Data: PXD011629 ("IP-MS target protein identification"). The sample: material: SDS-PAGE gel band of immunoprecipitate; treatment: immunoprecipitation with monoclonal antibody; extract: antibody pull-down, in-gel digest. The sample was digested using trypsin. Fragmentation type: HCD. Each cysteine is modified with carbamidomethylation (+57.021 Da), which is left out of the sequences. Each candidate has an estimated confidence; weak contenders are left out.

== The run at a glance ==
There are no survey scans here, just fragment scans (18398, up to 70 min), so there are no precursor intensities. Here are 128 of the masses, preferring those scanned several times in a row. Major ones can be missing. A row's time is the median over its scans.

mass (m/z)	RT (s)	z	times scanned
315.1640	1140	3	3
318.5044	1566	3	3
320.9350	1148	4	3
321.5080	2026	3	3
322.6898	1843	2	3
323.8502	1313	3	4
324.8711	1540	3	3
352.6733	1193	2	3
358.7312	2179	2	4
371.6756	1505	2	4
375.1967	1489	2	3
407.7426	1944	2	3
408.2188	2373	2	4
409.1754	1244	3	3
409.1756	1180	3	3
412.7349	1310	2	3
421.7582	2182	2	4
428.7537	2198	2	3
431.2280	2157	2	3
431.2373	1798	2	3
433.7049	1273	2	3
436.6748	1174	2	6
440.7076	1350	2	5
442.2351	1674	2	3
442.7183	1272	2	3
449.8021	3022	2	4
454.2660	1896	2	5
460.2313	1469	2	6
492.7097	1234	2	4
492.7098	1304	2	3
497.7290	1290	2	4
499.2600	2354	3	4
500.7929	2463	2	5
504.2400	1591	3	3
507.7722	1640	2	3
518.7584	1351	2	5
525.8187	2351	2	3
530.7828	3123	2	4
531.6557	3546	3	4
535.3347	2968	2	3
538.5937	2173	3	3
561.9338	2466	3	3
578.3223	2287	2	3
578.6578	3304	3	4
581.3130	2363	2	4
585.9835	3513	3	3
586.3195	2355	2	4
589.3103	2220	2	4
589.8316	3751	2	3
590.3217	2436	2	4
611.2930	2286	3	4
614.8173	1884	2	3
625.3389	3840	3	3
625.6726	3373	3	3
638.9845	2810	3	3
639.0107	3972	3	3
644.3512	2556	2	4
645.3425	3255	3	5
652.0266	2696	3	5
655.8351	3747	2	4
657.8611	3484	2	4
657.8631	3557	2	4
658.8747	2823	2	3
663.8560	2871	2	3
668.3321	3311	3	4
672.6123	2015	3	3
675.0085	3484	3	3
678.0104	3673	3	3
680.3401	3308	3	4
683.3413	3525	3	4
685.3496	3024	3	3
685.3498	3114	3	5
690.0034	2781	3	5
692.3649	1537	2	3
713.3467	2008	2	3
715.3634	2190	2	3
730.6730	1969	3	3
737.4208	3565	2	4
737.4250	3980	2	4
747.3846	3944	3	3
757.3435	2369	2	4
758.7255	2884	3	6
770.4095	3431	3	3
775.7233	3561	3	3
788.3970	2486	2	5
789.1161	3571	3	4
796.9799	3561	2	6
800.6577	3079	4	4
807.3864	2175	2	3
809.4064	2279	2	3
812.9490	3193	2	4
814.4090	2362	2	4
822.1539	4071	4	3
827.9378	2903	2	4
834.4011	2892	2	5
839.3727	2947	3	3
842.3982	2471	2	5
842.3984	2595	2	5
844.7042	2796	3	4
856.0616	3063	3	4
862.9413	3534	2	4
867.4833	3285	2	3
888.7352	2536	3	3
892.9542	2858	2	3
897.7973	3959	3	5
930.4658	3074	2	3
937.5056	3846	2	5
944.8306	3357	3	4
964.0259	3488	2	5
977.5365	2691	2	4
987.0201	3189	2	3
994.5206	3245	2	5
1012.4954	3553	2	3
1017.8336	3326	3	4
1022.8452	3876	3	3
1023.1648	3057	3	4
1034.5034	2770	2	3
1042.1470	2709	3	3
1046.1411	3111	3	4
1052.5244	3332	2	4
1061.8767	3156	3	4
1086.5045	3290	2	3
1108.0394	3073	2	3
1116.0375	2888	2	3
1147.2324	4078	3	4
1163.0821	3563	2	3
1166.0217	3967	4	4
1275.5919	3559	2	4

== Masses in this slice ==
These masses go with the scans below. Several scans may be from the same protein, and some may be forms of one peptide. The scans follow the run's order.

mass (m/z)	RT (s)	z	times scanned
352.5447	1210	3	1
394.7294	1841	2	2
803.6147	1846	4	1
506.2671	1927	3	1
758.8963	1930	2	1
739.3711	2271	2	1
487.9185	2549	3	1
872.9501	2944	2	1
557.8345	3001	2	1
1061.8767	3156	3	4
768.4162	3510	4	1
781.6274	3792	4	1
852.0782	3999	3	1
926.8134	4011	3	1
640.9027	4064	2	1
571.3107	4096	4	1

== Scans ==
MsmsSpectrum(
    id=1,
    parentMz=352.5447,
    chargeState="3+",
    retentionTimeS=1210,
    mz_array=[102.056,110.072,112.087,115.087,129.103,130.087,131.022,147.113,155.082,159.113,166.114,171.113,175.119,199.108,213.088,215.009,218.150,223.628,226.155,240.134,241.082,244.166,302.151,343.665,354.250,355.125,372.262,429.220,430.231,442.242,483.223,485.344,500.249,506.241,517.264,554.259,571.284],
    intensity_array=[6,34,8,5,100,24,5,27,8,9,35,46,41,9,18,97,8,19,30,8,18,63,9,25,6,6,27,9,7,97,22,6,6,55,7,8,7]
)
What it could be:
1. KQENALKPK, probability 99%
Source protein: Large ribosomal subunit protein mL52 (MRPL52, Q86TS9, Homo sapiens)
Identified fragments:
* 102.056 = immonium E
* 129.103 = y1-18
* 130.087 = y1-17
* 147.113 = y1
* 226.155 = y2-18
* 240.134 = b2-17
* 244.166 = y2
* 354.250 = y3-18
* 372.262 = y3
* 483.223 = b4-17
* 485.344 = y4
* 500.249 = b4
* 554.259 = b5-17
* 571.284 = b5

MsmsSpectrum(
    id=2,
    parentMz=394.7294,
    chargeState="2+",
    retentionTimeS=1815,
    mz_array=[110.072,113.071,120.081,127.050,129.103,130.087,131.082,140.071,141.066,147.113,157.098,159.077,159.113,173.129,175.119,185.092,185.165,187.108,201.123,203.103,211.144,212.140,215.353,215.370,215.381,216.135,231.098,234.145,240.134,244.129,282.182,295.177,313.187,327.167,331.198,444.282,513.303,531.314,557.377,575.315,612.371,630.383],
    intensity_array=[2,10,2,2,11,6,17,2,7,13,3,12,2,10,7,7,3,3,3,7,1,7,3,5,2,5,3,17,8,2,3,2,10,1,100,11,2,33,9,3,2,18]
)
What it could be:
1. GTVSLPSK, probability 99%
Source protein: Heme A synthase COX15 (COX15, Q7KZN9, Homo sapiens)
Identified fragments:
* 129.103 = y1-18
* 130.087 = y1-17
* 131.082 = a2
* 141.066 = b2-18
* 147.113 = y1
* 157.098 = internal-PS-28
* 159.077 = b2
* 159.113 = internal-VS-28
* 173.129 = internal-TV-28
* 185.092 = internal-PS
* 187.108 = internal-VS
* 201.123 = internal-TV
* 211.144 = internal-LP
* 216.135 = y2-18
* 234.145 = y2
* 240.134 = b3-18
* 313.187 = y3-18
* 327.167 = b4-18
* 331.198 = y3
* 444.282 = y4
* 513.303 = y5-18
* 531.314 = y5
* 612.371 = y6-18
* 630.383 = y6

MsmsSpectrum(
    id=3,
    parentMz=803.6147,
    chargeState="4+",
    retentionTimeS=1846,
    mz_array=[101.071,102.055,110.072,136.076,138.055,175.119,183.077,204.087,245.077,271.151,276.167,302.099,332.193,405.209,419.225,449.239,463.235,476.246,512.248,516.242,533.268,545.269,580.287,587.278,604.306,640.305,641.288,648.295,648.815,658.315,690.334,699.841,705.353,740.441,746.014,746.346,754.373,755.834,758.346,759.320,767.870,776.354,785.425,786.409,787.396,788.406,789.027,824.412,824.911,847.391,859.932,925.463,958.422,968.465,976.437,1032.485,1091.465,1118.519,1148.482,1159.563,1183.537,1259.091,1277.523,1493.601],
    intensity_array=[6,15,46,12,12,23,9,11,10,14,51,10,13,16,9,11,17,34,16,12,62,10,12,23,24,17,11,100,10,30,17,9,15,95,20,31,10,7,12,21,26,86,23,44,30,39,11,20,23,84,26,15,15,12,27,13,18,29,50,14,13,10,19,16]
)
What it could be:
1. NRPGLSYHYAHTHLASEEGDEAQDQETR, probability 99%
Source protein: Zinc finger protein DPF3 (DPF3, Q92784, Homo sapiens)
Identified fragments:
* 101.071 = immonium Q
* 102.055 = immonium E
* 110.072 = immonium H
* 136.076 = immonium Y
* 175.119 = y1
* 245.077 = internal-DE
* 271.151 = b2
* 276.167 = y2
* 302.099 = internal-EGD
* 405.209 = y3
* 463.235 = b8^2
* 512.248 = b13^3
* 516.242 = y4-17
* 533.268 = y4
* 580.287 = b10^2
* 640.305 = b11-17^2
* 648.295 = y5
* 648.815 = b11^2
* 690.334 = b12-18^2
* 746.014 = b20^3
* 746.346 = b20^3 iso1
* 758.346 = y6-18
* 759.320 = y6-17
* 767.870 = b13^2
* 776.354 = y6
* 788.406 = b7
* 789.027 = b21^3
* 824.412 = b14^2
* 824.911 = b14^2 iso1
* 847.391 = y7
* 859.932 = b15^2
* 925.463 = b8
* 958.422 = y17^2
* 976.437 = y8
* 1032.485 = b18^2
* 1091.465 = y9
* 1118.519 = b20^2
* 1148.482 = y10
* 1159.563 = b10
* 1277.523 = y11
* 1493.601 = y13

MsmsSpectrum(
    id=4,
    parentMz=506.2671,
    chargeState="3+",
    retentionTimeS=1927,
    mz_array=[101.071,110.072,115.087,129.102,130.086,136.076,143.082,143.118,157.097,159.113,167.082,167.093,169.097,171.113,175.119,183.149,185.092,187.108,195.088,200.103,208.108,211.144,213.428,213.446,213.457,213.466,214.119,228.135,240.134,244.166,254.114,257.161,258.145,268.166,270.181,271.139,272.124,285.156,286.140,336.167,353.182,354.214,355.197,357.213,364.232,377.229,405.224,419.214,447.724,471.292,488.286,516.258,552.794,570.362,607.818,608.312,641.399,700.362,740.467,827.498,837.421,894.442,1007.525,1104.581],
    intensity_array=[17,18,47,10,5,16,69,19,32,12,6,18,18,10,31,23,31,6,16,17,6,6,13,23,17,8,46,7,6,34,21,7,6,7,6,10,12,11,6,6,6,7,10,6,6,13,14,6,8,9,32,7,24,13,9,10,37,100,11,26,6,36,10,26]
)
What it could be:
1. AAAAQPIGHPDALER, probability 99%
Source protein: POLG alternative reading frame (POLGARF, A0A3B3IS91, Homo sapiens)
Identified fragments:
* 101.071 = immonium Q
* 110.072 = immonium H
* 115.087 = a2
* 143.082 = b2
* 143.118 = internal-IG-28
* 167.093 = internal-GH-28
* 171.113 = internal-IG
* 175.119 = y1
* 183.149 = internal-PI-28
* 195.088 = internal-GH
* 200.103 = internal-AQ
* 211.144 = internal-PI
* 214.119 = b3
* 257.161 = a4
* 268.166 = internal-PIG
* 271.139 = internal-AAQ
* 285.156 = b4
* 405.224 = internal-PIGH
* 419.214 = y7^2
* 447.724 = y8^2
* 488.286 = y4
* 552.794 = y10^2
* 607.818 = y11-18^2
* 608.312 = y11-17^2
* 700.362 = y6
* 837.421 = y7
* 894.442 = y8
* 1007.525 = y9
* 1104.581 = y10
Another precursor seems to contribute: SPSVAVVQPK (2+, m/z 506.30): b2 185.092, y2 244.166, b3 272.124, y4 471.292, y5 570.362, y6 641.399, y7 740.467, y8 827.498

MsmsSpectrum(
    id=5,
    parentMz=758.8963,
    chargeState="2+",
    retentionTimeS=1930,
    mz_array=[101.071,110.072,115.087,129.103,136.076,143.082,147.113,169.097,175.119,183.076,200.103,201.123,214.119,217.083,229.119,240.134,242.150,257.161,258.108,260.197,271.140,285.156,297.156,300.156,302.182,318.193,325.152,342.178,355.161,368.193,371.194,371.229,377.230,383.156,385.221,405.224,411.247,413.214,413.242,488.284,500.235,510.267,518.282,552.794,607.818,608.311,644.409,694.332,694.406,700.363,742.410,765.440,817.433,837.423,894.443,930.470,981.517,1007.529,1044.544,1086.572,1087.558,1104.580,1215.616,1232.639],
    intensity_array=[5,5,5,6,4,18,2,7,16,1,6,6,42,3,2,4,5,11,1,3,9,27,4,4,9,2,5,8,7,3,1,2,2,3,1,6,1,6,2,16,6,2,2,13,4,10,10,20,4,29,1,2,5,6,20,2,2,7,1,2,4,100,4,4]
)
Same neutral mass as scan 4, at another charge and at about the same time. Recurring here: scan 4's y1, y4, y6, y7, y8, y9, y10 and y10^2.
What it could be:
1. AAAAQPIGHPDALER, probability 99%
Source protein: POLG alternative reading frame (POLGARF, A0A3B3IS91, Homo sapiens)
Identified fragments:
* 101.071 = immonium Q
* 110.072 = immonium H
* 115.087 = a2
* 143.082 = b2
* 175.119 = y1
* 200.103 = internal-AQ
* 214.119 = b3
* 257.161 = a4
* 271.140 = internal-AAQ
* 285.156 = b4
* 297.156 = internal-AQP
* 300.156 = internal-DAL
* 342.178 = internal-AAAQ
* 368.193 = internal-AAQP
* 385.221 = a5
* 405.224 = internal-PIGH
* 413.214 = b5
* 488.284 = y4
* 510.267 = b6
* 552.794 = y10^2
* 607.818 = y11-18^2
* 608.311 = y11-17^2
* 700.363 = y6
* 817.433 = b9
* 837.423 = y7
* 894.443 = y8
* 1007.529 = y9
* 1086.572 = y10-18
* 1087.558 = y10-17
* 1104.580 = y10
* 1215.616 = y11-17
* 1232.639 = y11

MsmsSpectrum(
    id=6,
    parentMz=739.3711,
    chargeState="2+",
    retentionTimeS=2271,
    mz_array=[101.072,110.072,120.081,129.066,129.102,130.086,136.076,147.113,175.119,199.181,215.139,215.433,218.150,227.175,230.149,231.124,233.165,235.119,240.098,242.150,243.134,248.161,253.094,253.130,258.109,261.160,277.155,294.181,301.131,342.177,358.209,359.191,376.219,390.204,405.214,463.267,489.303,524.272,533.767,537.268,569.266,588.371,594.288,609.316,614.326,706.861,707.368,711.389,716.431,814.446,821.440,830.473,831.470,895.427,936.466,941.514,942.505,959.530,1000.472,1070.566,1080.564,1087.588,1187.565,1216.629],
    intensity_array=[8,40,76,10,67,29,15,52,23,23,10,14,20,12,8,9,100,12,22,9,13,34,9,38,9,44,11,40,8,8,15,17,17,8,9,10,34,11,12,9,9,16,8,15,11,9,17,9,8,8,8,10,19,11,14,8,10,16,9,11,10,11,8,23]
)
What it could be:
1. ILNHDM(+15.99)TLTEFK, probability 99%
Source protein: Heme A synthase COX15 (COX15, Q7KZN9, Homo sapiens)
Identified fragments:
* 110.072 = immonium H
* 120.081 = immonium F
* 129.102 = y1-18
* 130.086 = y1-17
* 147.113 = y1
* 199.181 = a2
* 227.175 = b2
* 277.155 = y2-17
* 294.181 = y2
* 405.214 = y3-18
* 524.272 = y4
* 537.268 = y9-64^2
* 569.266 = y9^2
* 707.368 = precursor-64^2
* 821.440 = y7-64
* 936.466 = b8-18
* 1000.472 = y8
* 1187.565 = y10-64

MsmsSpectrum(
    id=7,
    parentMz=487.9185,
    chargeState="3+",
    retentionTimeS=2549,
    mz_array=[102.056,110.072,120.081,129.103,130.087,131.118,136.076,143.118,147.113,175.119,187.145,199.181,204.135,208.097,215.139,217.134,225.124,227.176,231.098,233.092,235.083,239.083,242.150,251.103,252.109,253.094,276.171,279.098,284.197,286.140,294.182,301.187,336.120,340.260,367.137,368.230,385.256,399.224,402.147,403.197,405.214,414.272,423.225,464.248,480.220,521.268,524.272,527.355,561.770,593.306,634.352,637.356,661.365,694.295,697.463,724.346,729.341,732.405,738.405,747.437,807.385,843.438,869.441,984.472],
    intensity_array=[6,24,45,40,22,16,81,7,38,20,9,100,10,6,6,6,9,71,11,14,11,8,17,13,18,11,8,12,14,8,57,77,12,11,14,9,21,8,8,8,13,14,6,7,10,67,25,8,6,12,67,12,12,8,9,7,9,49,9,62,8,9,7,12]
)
Compared with scan 6, the neutral mass is about 15.99 Da lighter. Recurring here: that scan's b2, y1, y2 and y4. Shifted by that mass: scan 6's y8 to 984.472.
What it could be:
1. ILNHDMTLTEFK, probability 99%
Source protein: Heme A synthase COX15 (COX15, Q7KZN9, Homo sapiens)
Identified fragments:
* 102.056 = immonium E
* 110.072 = immonium H
* 120.081 = immonium F
* 129.103 = y1-18
* 130.087 = y1-17
* 147.113 = y1
* 199.181 = a2
* 227.176 = b2
* 276.171 = y2-18
* 294.182 = y2
* 367.137 = internal-NHD
* 405.214 = y3-18
* 423.225 = y3
* 480.220 = internal-LNHD
* 524.272 = y4
* 593.306 = b5
* 637.356 = y5
* 724.346 = b6
* 738.405 = y6
* 807.385 = b7-18
* 869.441 = y7
* 984.472 = y8

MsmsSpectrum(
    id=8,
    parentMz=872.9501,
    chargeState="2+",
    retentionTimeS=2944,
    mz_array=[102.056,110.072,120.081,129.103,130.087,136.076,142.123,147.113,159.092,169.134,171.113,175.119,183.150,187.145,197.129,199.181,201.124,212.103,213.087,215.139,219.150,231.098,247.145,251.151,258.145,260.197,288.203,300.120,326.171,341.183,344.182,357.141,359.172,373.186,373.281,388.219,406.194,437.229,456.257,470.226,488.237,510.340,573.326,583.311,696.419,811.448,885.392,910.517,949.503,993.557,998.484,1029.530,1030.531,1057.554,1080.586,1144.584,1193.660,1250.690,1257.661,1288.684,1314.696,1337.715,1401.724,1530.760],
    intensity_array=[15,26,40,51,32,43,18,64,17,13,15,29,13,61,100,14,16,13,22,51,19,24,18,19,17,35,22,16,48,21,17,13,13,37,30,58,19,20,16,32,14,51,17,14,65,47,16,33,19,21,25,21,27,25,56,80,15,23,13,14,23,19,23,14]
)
What it could be:
1. LTESGLSM(+15.99)VDWHLIK, probability 99%
Source protein: Heme A synthase COX15 (COX15, Q7KZN9, Homo sapiens)
Identified fragments:
* 102.056 = immonium E
* 110.072 = immonium H
* 129.103 = y1-18
* 130.087 = y1-17
* 147.113 = y1
* 159.092 = immonium W
* 171.113 = internal-GL
* 187.145 = a2
* 197.129 = b2-18
* 201.124 = internal-LS
* 213.087 = internal-TE-18
* 215.139 = b2
* 231.098 = internal-TE
* 251.151 = internal-HL
* 258.145 = internal-SGL
* 260.197 = y2
* 326.171 = b3-18
* 344.182 = b3
* 373.281 = y3
* 437.229 = internal-WHL
* 470.226 = b5-18
* 488.237 = b5
* 510.340 = y4
* 583.311 = b6-18
* 696.419 = y5
* 811.448 = y6
* 910.517 = y7
* 993.557 = y8-64
* 1057.554 = y8
* 1080.586 = y9-64
* 1144.584 = y9
* 1250.690 = y11-64
* 1257.661 = y10
* 1314.696 = y11
* 1337.715 = y12-64
* 1401.724 = y12
* 1530.760 = y13

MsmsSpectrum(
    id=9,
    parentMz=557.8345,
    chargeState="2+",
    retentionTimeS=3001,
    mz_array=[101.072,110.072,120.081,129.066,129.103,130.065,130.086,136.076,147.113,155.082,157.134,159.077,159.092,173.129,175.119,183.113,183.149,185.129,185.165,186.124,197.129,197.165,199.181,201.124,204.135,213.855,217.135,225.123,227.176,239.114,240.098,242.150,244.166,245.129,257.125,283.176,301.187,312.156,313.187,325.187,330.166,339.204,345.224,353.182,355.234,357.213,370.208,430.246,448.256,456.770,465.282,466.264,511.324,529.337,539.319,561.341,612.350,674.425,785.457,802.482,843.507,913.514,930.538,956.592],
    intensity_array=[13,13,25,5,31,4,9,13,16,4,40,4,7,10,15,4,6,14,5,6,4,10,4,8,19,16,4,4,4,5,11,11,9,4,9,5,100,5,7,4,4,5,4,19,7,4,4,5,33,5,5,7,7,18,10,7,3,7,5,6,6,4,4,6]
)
What it could be:
1. ALQQLLFPGK, probability 99%
Source protein: Sodium-coupled neutral amino acid transporter 5 (SLC38A5, Q8WUX1, Homo sapiens)
Identified fragments:
* 101.072 = immonium Q
* 120.081 = immonium F
* 129.103 = y1-18
* 130.086 = y1-17
* 147.113 = y1
* 155.082 = internal-PG
* 157.134 = a2
* 185.129 = b2
* 186.124 = y2-18
* 199.181 = internal-LL-28
* 204.135 = y2
* 217.135 = internal-FP-28
* 227.176 = internal-LL
* 242.150 = internal-LQ
* 245.129 = internal-FP
* 257.125 = internal-QQ
* 283.176 = y3-18
* 301.187 = y3
* 313.187 = b3
* 355.234 = internal-QLL
* 370.208 = internal-LQQ
* 430.246 = y4-18
* 448.256 = y4
* 561.341 = y5
* 674.425 = y6
* 785.457 = y7-17
* 802.482 = y7
* 913.514 = y8-17
* 930.538 = y8

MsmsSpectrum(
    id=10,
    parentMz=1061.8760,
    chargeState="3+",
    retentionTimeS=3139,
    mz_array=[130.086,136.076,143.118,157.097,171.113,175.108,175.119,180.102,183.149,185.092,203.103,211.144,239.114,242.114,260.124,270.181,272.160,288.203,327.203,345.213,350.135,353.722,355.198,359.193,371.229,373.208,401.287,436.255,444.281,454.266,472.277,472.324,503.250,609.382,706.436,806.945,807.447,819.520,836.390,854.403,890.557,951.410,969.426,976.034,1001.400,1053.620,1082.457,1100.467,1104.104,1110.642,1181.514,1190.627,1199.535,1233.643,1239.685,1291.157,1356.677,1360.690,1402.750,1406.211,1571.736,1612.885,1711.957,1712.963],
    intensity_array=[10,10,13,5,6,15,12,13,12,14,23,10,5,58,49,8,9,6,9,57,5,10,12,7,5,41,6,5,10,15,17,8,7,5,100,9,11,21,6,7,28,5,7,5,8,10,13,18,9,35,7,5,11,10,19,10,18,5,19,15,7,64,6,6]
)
What it could be:
1. TTGIVMDSGDGVTHTVPIYEGYALPHAILR, probability 99%
Source protein: Actin, cytoplasmic 1 (ACTB, P60709, Homo sapiens) (or a close relative)
Identified fragments:
* 136.076 = immonium Y
* 143.118 = internal-GI-28
* 157.097 = internal-GV
* 171.113 = internal-GI
* 175.108 = a2
* 175.119 = y1
* 183.149 = internal-PI-28
* 185.092 = b2-18
* 203.103 = b2
* 211.144 = internal-PI
* 239.114 = internal-TH
* 242.114 = b3-18
* 260.124 = b3
* 270.181 = internal-GIV
* 272.160 = internal-TGI
* 288.203 = y2
* 345.213 = a4
* 350.135 = internal-YEG
* 353.722 = y6^2
* 355.198 = b4-18
* 371.229 = internal-TGIV
* 373.208 = b4
* 401.287 = y3
* 444.281 = a5
* 454.266 = b5-18
* 472.277 = b5
* 472.324 = y4
* 503.250 = internal-PIYE
* 609.382 = y5
* 706.436 = y6
* 806.945 = y14^2
* 807.447 = y14^2 iso1
* 819.520 = y7
* 890.557 = y8
* 1053.620 = y9
* 1104.104 = y20^2
* 1110.642 = y10
* 1233.643 = y23^2
* 1239.685 = y11
* 1291.157 = y24^2
* 1402.750 = y12
* 1406.211 = y26^2
* 1571.736 = b16
* 1612.885 = y14
* 1711.957 = y15
* 1712.963 = y15 iso1

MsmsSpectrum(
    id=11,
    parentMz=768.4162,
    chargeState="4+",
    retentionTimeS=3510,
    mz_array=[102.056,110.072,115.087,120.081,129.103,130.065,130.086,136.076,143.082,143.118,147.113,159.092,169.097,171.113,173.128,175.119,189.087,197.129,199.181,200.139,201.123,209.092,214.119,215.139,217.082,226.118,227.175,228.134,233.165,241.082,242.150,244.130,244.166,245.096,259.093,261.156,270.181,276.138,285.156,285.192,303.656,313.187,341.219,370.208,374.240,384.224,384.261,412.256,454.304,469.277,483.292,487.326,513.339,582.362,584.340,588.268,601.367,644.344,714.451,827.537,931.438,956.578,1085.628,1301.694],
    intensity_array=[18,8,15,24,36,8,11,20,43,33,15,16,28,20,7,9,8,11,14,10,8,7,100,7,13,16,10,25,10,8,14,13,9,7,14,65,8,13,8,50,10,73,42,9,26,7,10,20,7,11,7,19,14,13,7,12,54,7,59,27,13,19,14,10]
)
What it could be:
1. AAAVVGINSETIM(+15.99)KPASISEEELLNLINK, probability 99%
Source protein: Bifunctional methylenetetrahydrofolate dehydrogenase/cyclohydrolase, mitochondrial (MTHFD2, P13995, Homo sapiens)
Identified fragments:
* 102.056 = immonium E
* 115.087 = a2
* 129.103 = y1-18
* 130.086 = y1-17
* 143.082 = b2
* 143.118 = internal-AV-28
* 147.113 = y1
* 169.097 = internal-PA
* 171.113 = internal-AV
* 173.128 = internal-SI-28
* 189.087 = internal-SE-28
* 197.129 = internal-TI-18
* 199.181 = internal-LL-28
* 200.139 = internal-IN-28
* 201.123 = internal-SI
* 214.119 = b3
* 215.139 = internal-TI
* 217.082 = internal-SE
* 227.175 = internal-LL
* 228.134 = internal-IN
* 241.082 = internal-EE-18
* 242.150 = internal-AAV
* 244.130 = y2-17
* 244.166 = y4^2
* 259.093 = internal-EE
* 261.156 = y2
* 270.181 = internal-AVV
* 276.138 = internal-M(+15.99)K
* 285.156 = internal-GIN
* 285.192 = a4
* 313.187 = b4
* 341.219 = internal-LLN
* 374.240 = y3
* 384.224 = internal-VGIN
* 384.261 = a5
* 412.256 = b5
* 454.304 = internal-LLNL
* 469.277 = b6
* 487.326 = y4
* 582.362 = b7
* 584.340 = y5-17
* 601.367 = y5
* 714.451 = y6
* 827.537 = y7
* 956.578 = y8
* 1085.628 = y9
* 1301.694 = y11

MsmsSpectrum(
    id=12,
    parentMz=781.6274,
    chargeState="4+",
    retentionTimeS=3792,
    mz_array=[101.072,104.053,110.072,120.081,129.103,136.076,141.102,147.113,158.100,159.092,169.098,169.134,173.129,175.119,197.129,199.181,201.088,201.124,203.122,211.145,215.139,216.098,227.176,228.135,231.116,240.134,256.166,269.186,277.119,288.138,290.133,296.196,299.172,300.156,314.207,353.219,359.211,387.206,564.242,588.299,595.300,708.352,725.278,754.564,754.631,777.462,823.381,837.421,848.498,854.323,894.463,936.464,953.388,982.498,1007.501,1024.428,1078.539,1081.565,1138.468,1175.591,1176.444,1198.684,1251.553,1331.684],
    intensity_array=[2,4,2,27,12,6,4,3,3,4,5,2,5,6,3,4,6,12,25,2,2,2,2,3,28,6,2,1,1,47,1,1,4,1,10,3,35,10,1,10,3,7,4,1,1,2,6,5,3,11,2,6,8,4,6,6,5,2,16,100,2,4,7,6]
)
What it could be:
1. QDGNEAVGGFFSQIGQLYMVHHLWAYR, probability 60%
Source protein: Protein NipSnap homolog 2 (NIPSNAP2, O75323, Homo sapiens), if the peptide is right
Identified fragments:
* 101.072 = a1
* 104.053 = immonium M
* 110.072 = immonium H
* 120.081 = immonium F
* 136.076 = immonium Y
* 159.092 = immonium W
* 175.119 = y1
* 216.098 = a2
* 595.300 = y4
* 837.421 = y13^2
* 982.498 = y7
* 1081.565 = y8
Another precursor seems to contribute: MVGVPAALDMMLTGR (2+, m/z 781.40): b2 231.116, b3 288.138, b4 387.206, y6 708.352, y7 823.381, y8 936.464, y9 1007.501, y10 1078.539, y11 1175.591, y13 1331.684

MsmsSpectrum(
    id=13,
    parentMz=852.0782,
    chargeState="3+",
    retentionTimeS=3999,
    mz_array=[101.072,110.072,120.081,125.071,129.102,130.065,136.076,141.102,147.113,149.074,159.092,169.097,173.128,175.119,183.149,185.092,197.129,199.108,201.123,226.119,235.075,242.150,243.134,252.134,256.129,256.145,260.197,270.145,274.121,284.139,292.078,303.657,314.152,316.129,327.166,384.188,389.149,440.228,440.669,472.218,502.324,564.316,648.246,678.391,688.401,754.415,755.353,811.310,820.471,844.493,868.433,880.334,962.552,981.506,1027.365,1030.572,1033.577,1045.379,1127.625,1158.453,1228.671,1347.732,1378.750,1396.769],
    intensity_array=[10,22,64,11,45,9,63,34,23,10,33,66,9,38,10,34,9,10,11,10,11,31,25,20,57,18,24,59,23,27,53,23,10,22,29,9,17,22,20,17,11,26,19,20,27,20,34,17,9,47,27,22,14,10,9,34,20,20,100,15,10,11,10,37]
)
What it could be:
1. MCLDQYSM(+15.99)LPATPWGVWEIIK, probability 99%
Source protein: Bifunctional methylenetetrahydrofolate dehydrogenase/cyclohydrolase, mitochondrial (MTHFD2, P13995, Homo sapiens)
Identified fragments:
* 101.072 = immonium Q
* 129.102 = y1-18
* 136.076 = immonium Y
* 147.113 = y1
* 159.092 = immonium W
* 252.134 = internal-PAT-18
* 260.197 = y2
* 270.145 = internal-PAT
* 292.078 = b2
* 389.149 = internal-CLD
* 440.228 = internal-PWGV
* 472.218 = internal-GVWE
* 502.324 = y4
* 564.316 = y9^2
* 648.246 = b5
* 688.401 = y5
* 755.353 = internal-PWGVWE
* 811.310 = b6
* 844.493 = y7
* 880.334 = b7-18
* 1027.365 = b8-18
* 1030.572 = y8
* 1045.379 = b8
* 1127.625 = y9
* 1158.453 = b9
* 1228.671 = y10
* 1378.750 = y12-18
* 1396.769 = y12

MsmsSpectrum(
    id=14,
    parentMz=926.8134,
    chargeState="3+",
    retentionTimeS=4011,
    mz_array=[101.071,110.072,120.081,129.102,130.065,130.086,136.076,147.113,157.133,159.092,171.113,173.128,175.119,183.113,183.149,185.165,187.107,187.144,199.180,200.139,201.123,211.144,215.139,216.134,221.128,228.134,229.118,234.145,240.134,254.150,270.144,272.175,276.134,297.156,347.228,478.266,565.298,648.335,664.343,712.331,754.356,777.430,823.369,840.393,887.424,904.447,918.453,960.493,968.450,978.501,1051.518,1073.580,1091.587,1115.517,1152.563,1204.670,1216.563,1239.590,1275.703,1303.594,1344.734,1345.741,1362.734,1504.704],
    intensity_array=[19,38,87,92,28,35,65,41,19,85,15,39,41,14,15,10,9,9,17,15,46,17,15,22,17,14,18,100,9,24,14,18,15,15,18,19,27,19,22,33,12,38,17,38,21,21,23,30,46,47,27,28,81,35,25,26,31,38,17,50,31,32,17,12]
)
What it could be:
1. KYSVWIGGSILASLSTFQQM(+15.99)W(+31.99)ISK, probability 90%
Source protein: Actin, cytoplasmic 1 (ACTB, P60709, Homo sapiens) (or a close relative)
Identified fragments:
* 101.071 = immonium Q
* 120.081 = immonium F
* 129.102 = y1-18
* 130.086 = y1-17
* 136.076 = immonium Y
* 147.113 = y1
* 159.092 = immonium W
* 171.113 = internal-IG
* 173.128 = internal-SI-28
* 183.113 = internal-SI-18
* 187.107 = internal-SV
* 201.123 = internal-SI
* 216.134 = y2-18
* 228.134 = internal-IGG
* 234.145 = y2
* 276.134 = internal-FQ
* 347.228 = y3
* 478.266 = b4
* 565.298 = y4
* 648.335 = y5-64
* 664.343 = b5
* 712.331 = y5
* 777.430 = b6
* 823.369 = y6-17
* 840.393 = y6
* 904.447 = y7-64
* 960.493 = b9-18
* 968.450 = y7
* 978.501 = b9
* 1051.518 = y8-64
* 1073.580 = b10-18
* 1091.587 = b10
* 1115.517 = y8
* 1152.563 = y9-64
* 1204.670 = b11
* 1216.563 = y9
* 1239.590 = y10-64
* 1275.703 = b12
* 1303.594 = y10
* 1344.734 = b13-18
* 1345.741 = b13-18 iso1
* 1362.734 = b13

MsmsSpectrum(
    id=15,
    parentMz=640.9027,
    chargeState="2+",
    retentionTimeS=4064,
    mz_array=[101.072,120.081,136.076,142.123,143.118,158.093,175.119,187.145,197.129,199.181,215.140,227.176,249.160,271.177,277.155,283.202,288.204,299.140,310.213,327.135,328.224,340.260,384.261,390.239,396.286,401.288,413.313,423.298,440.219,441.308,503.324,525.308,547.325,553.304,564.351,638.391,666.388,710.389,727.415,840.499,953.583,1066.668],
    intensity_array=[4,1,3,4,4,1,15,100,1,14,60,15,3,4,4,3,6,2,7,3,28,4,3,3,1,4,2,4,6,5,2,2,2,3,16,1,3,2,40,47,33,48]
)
What it could be:
1. TILLLYYLLR, probability 99%
Source protein: Peroxisomal membrane protein PEX16 (PEX16, Q9Y5Y5, Homo sapiens)
Identified fragments:
* 136.076 = immonium Y
* 158.093 = y1-17
* 175.119 = y1
* 187.145 = a2
* 197.129 = b2-18
* 199.181 = internal-IL-28
* 215.140 = b2
* 227.176 = internal-IL
* 249.160 = internal-LY-28
* 271.177 = y2-17
* 277.155 = internal-LY
* 288.204 = y2
* 299.140 = internal-YY-28
* 310.213 = b3-18
* 327.135 = internal-YY
* 328.224 = b3
* 340.260 = internal-ILL
* 384.261 = y3-17
* 390.239 = internal-LLY
* 401.288 = y3
* 413.313 = a4
* 423.298 = b4-18
* 440.219 = internal-LYY
* 441.308 = b4
* 503.324 = internal-LLLY
* 547.325 = y4-17
* 553.304 = internal-LLYY
* 564.351 = y4
* 710.389 = y5-17
* 727.415 = y5
* 840.499 = y6
* 953.583 = y7
* 1066.668 = y8

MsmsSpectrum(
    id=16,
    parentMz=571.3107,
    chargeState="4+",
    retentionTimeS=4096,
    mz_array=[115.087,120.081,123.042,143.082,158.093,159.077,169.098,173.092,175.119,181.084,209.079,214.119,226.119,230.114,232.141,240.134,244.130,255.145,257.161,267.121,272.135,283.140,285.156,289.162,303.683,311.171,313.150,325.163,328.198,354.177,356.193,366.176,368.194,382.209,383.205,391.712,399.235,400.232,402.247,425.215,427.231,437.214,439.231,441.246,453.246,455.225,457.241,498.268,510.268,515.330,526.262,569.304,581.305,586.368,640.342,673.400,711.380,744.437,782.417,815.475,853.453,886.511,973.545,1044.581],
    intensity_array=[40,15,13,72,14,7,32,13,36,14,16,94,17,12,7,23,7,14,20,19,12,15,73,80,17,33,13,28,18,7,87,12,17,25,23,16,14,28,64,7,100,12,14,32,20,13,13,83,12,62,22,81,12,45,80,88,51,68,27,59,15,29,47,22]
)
What it could be:
1. AAAAAAAAAAAAAAATAASAAASAILGGR, probability 99%
Source protein: POLG alternative reading frame (POLGARF, A0A3B3IS91, Homo sapiens)
Identified fragments:
* 115.087 = a2
* 143.082 = b2
* 158.093 = y1-17
* 159.077 = internal-AS
* 173.092 = internal-AT
* 175.119 = y1
* 214.119 = b3
* 226.119 = internal-AAT-18
* 230.114 = internal-AAS
* 232.141 = y2
* 244.130 = internal-AAT
* 257.161 = a4
* 272.135 = y3-17
* 285.156 = b4
* 289.162 = y3
* 328.198 = y7-18^2
* 356.193 = b5
* 399.235 = y9-18^2
* 402.247 = y4
* 427.231 = b6
* 498.268 = b7
* 515.330 = y5
* 569.304 = b8
* 586.368 = y6
* 640.342 = b9
* 673.400 = y7
* 711.380 = b10
* 744.437 = y8
* 782.417 = b11
* 815.475 = y9
* 853.453 = b12
* 886.511 = y10
* 973.545 = y11
* 1044.581 = y12

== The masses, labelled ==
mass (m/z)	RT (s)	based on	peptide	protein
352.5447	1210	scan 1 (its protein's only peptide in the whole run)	KQENALKPK	MRPL52 (rests on one peptide)
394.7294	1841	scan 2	GTVSLPSK	COX15
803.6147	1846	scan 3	NRPGLSYHYAHTHLASEEGDEAQDQETR	DPF3
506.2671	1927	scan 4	AAAAQPIGHPDALER	POLGARF
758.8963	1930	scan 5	AAAAQPIGHPDALER	POLGARF
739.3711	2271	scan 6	ILNHDM(+15.99)TLTEFK	COX15
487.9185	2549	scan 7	ILNHDMTLTEFK	COX15
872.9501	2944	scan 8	LTESGLSM(+15.99)VDWHLIK	COX15
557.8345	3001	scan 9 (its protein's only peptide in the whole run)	ALQQLLFPGK	SLC38A5 (rests on one peptide)
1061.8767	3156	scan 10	TTGIVMDSGDGVTHTVPIYEGYALPHAILR	ACTB (or a close relative)
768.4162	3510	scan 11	AAAVVGINSETIM(+15.99)KPASISEEELLNLINK	MTHFD2
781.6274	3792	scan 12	QDGNEAVGGFFSQIGQLYMVHHLWAYR (uncertain)	NIPSNAP2, if the peptide is right
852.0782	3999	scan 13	MCLDQYSM(+15.99)LPATPWGVWEIIK	MTHFD2
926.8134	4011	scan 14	KYSVWIGGSILASLSTFQQM(+15.99)W(+31.99)ISK	ACTB (or a close relative)
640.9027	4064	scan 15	TILLLYYLLR	PEX16
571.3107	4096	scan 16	AAAAAAAAAAAAAAATAASAAASAILGGR	POLGARF

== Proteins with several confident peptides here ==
- Scans 2, 6, 7 and 8: 3 peptides of Heme A synthase COX15 (COX15, Q7KZN9, Homo sapiens). These scans cover residues 56-63, 92-106 and 132-143 of its 410 residues.
- Scans 4, 5 and 16: 2 peptides of POLG alternative reading frame (POLGARF, A0A3B3IS91, Homo sapiens). These scans cover residues 57-100 of its 260 residues.
- Scans 10 and 14: 2 peptides of Actin, cytoplasmic 1 (ACTB, P60709, Homo sapiens). These scans cover residues 148-177 and 336-359 of its 375 residues. Each could also come from a close relative.
- Scans 11 and 13: 2 peptides of Bifunctional methylenetetrahydrofolate dehydrogenase/cyclohydrolase, mitochondrial (MTHFD2, P13995, Homo sapiens). These scans cover residues 91-119 and 165-185 of its 350 residues.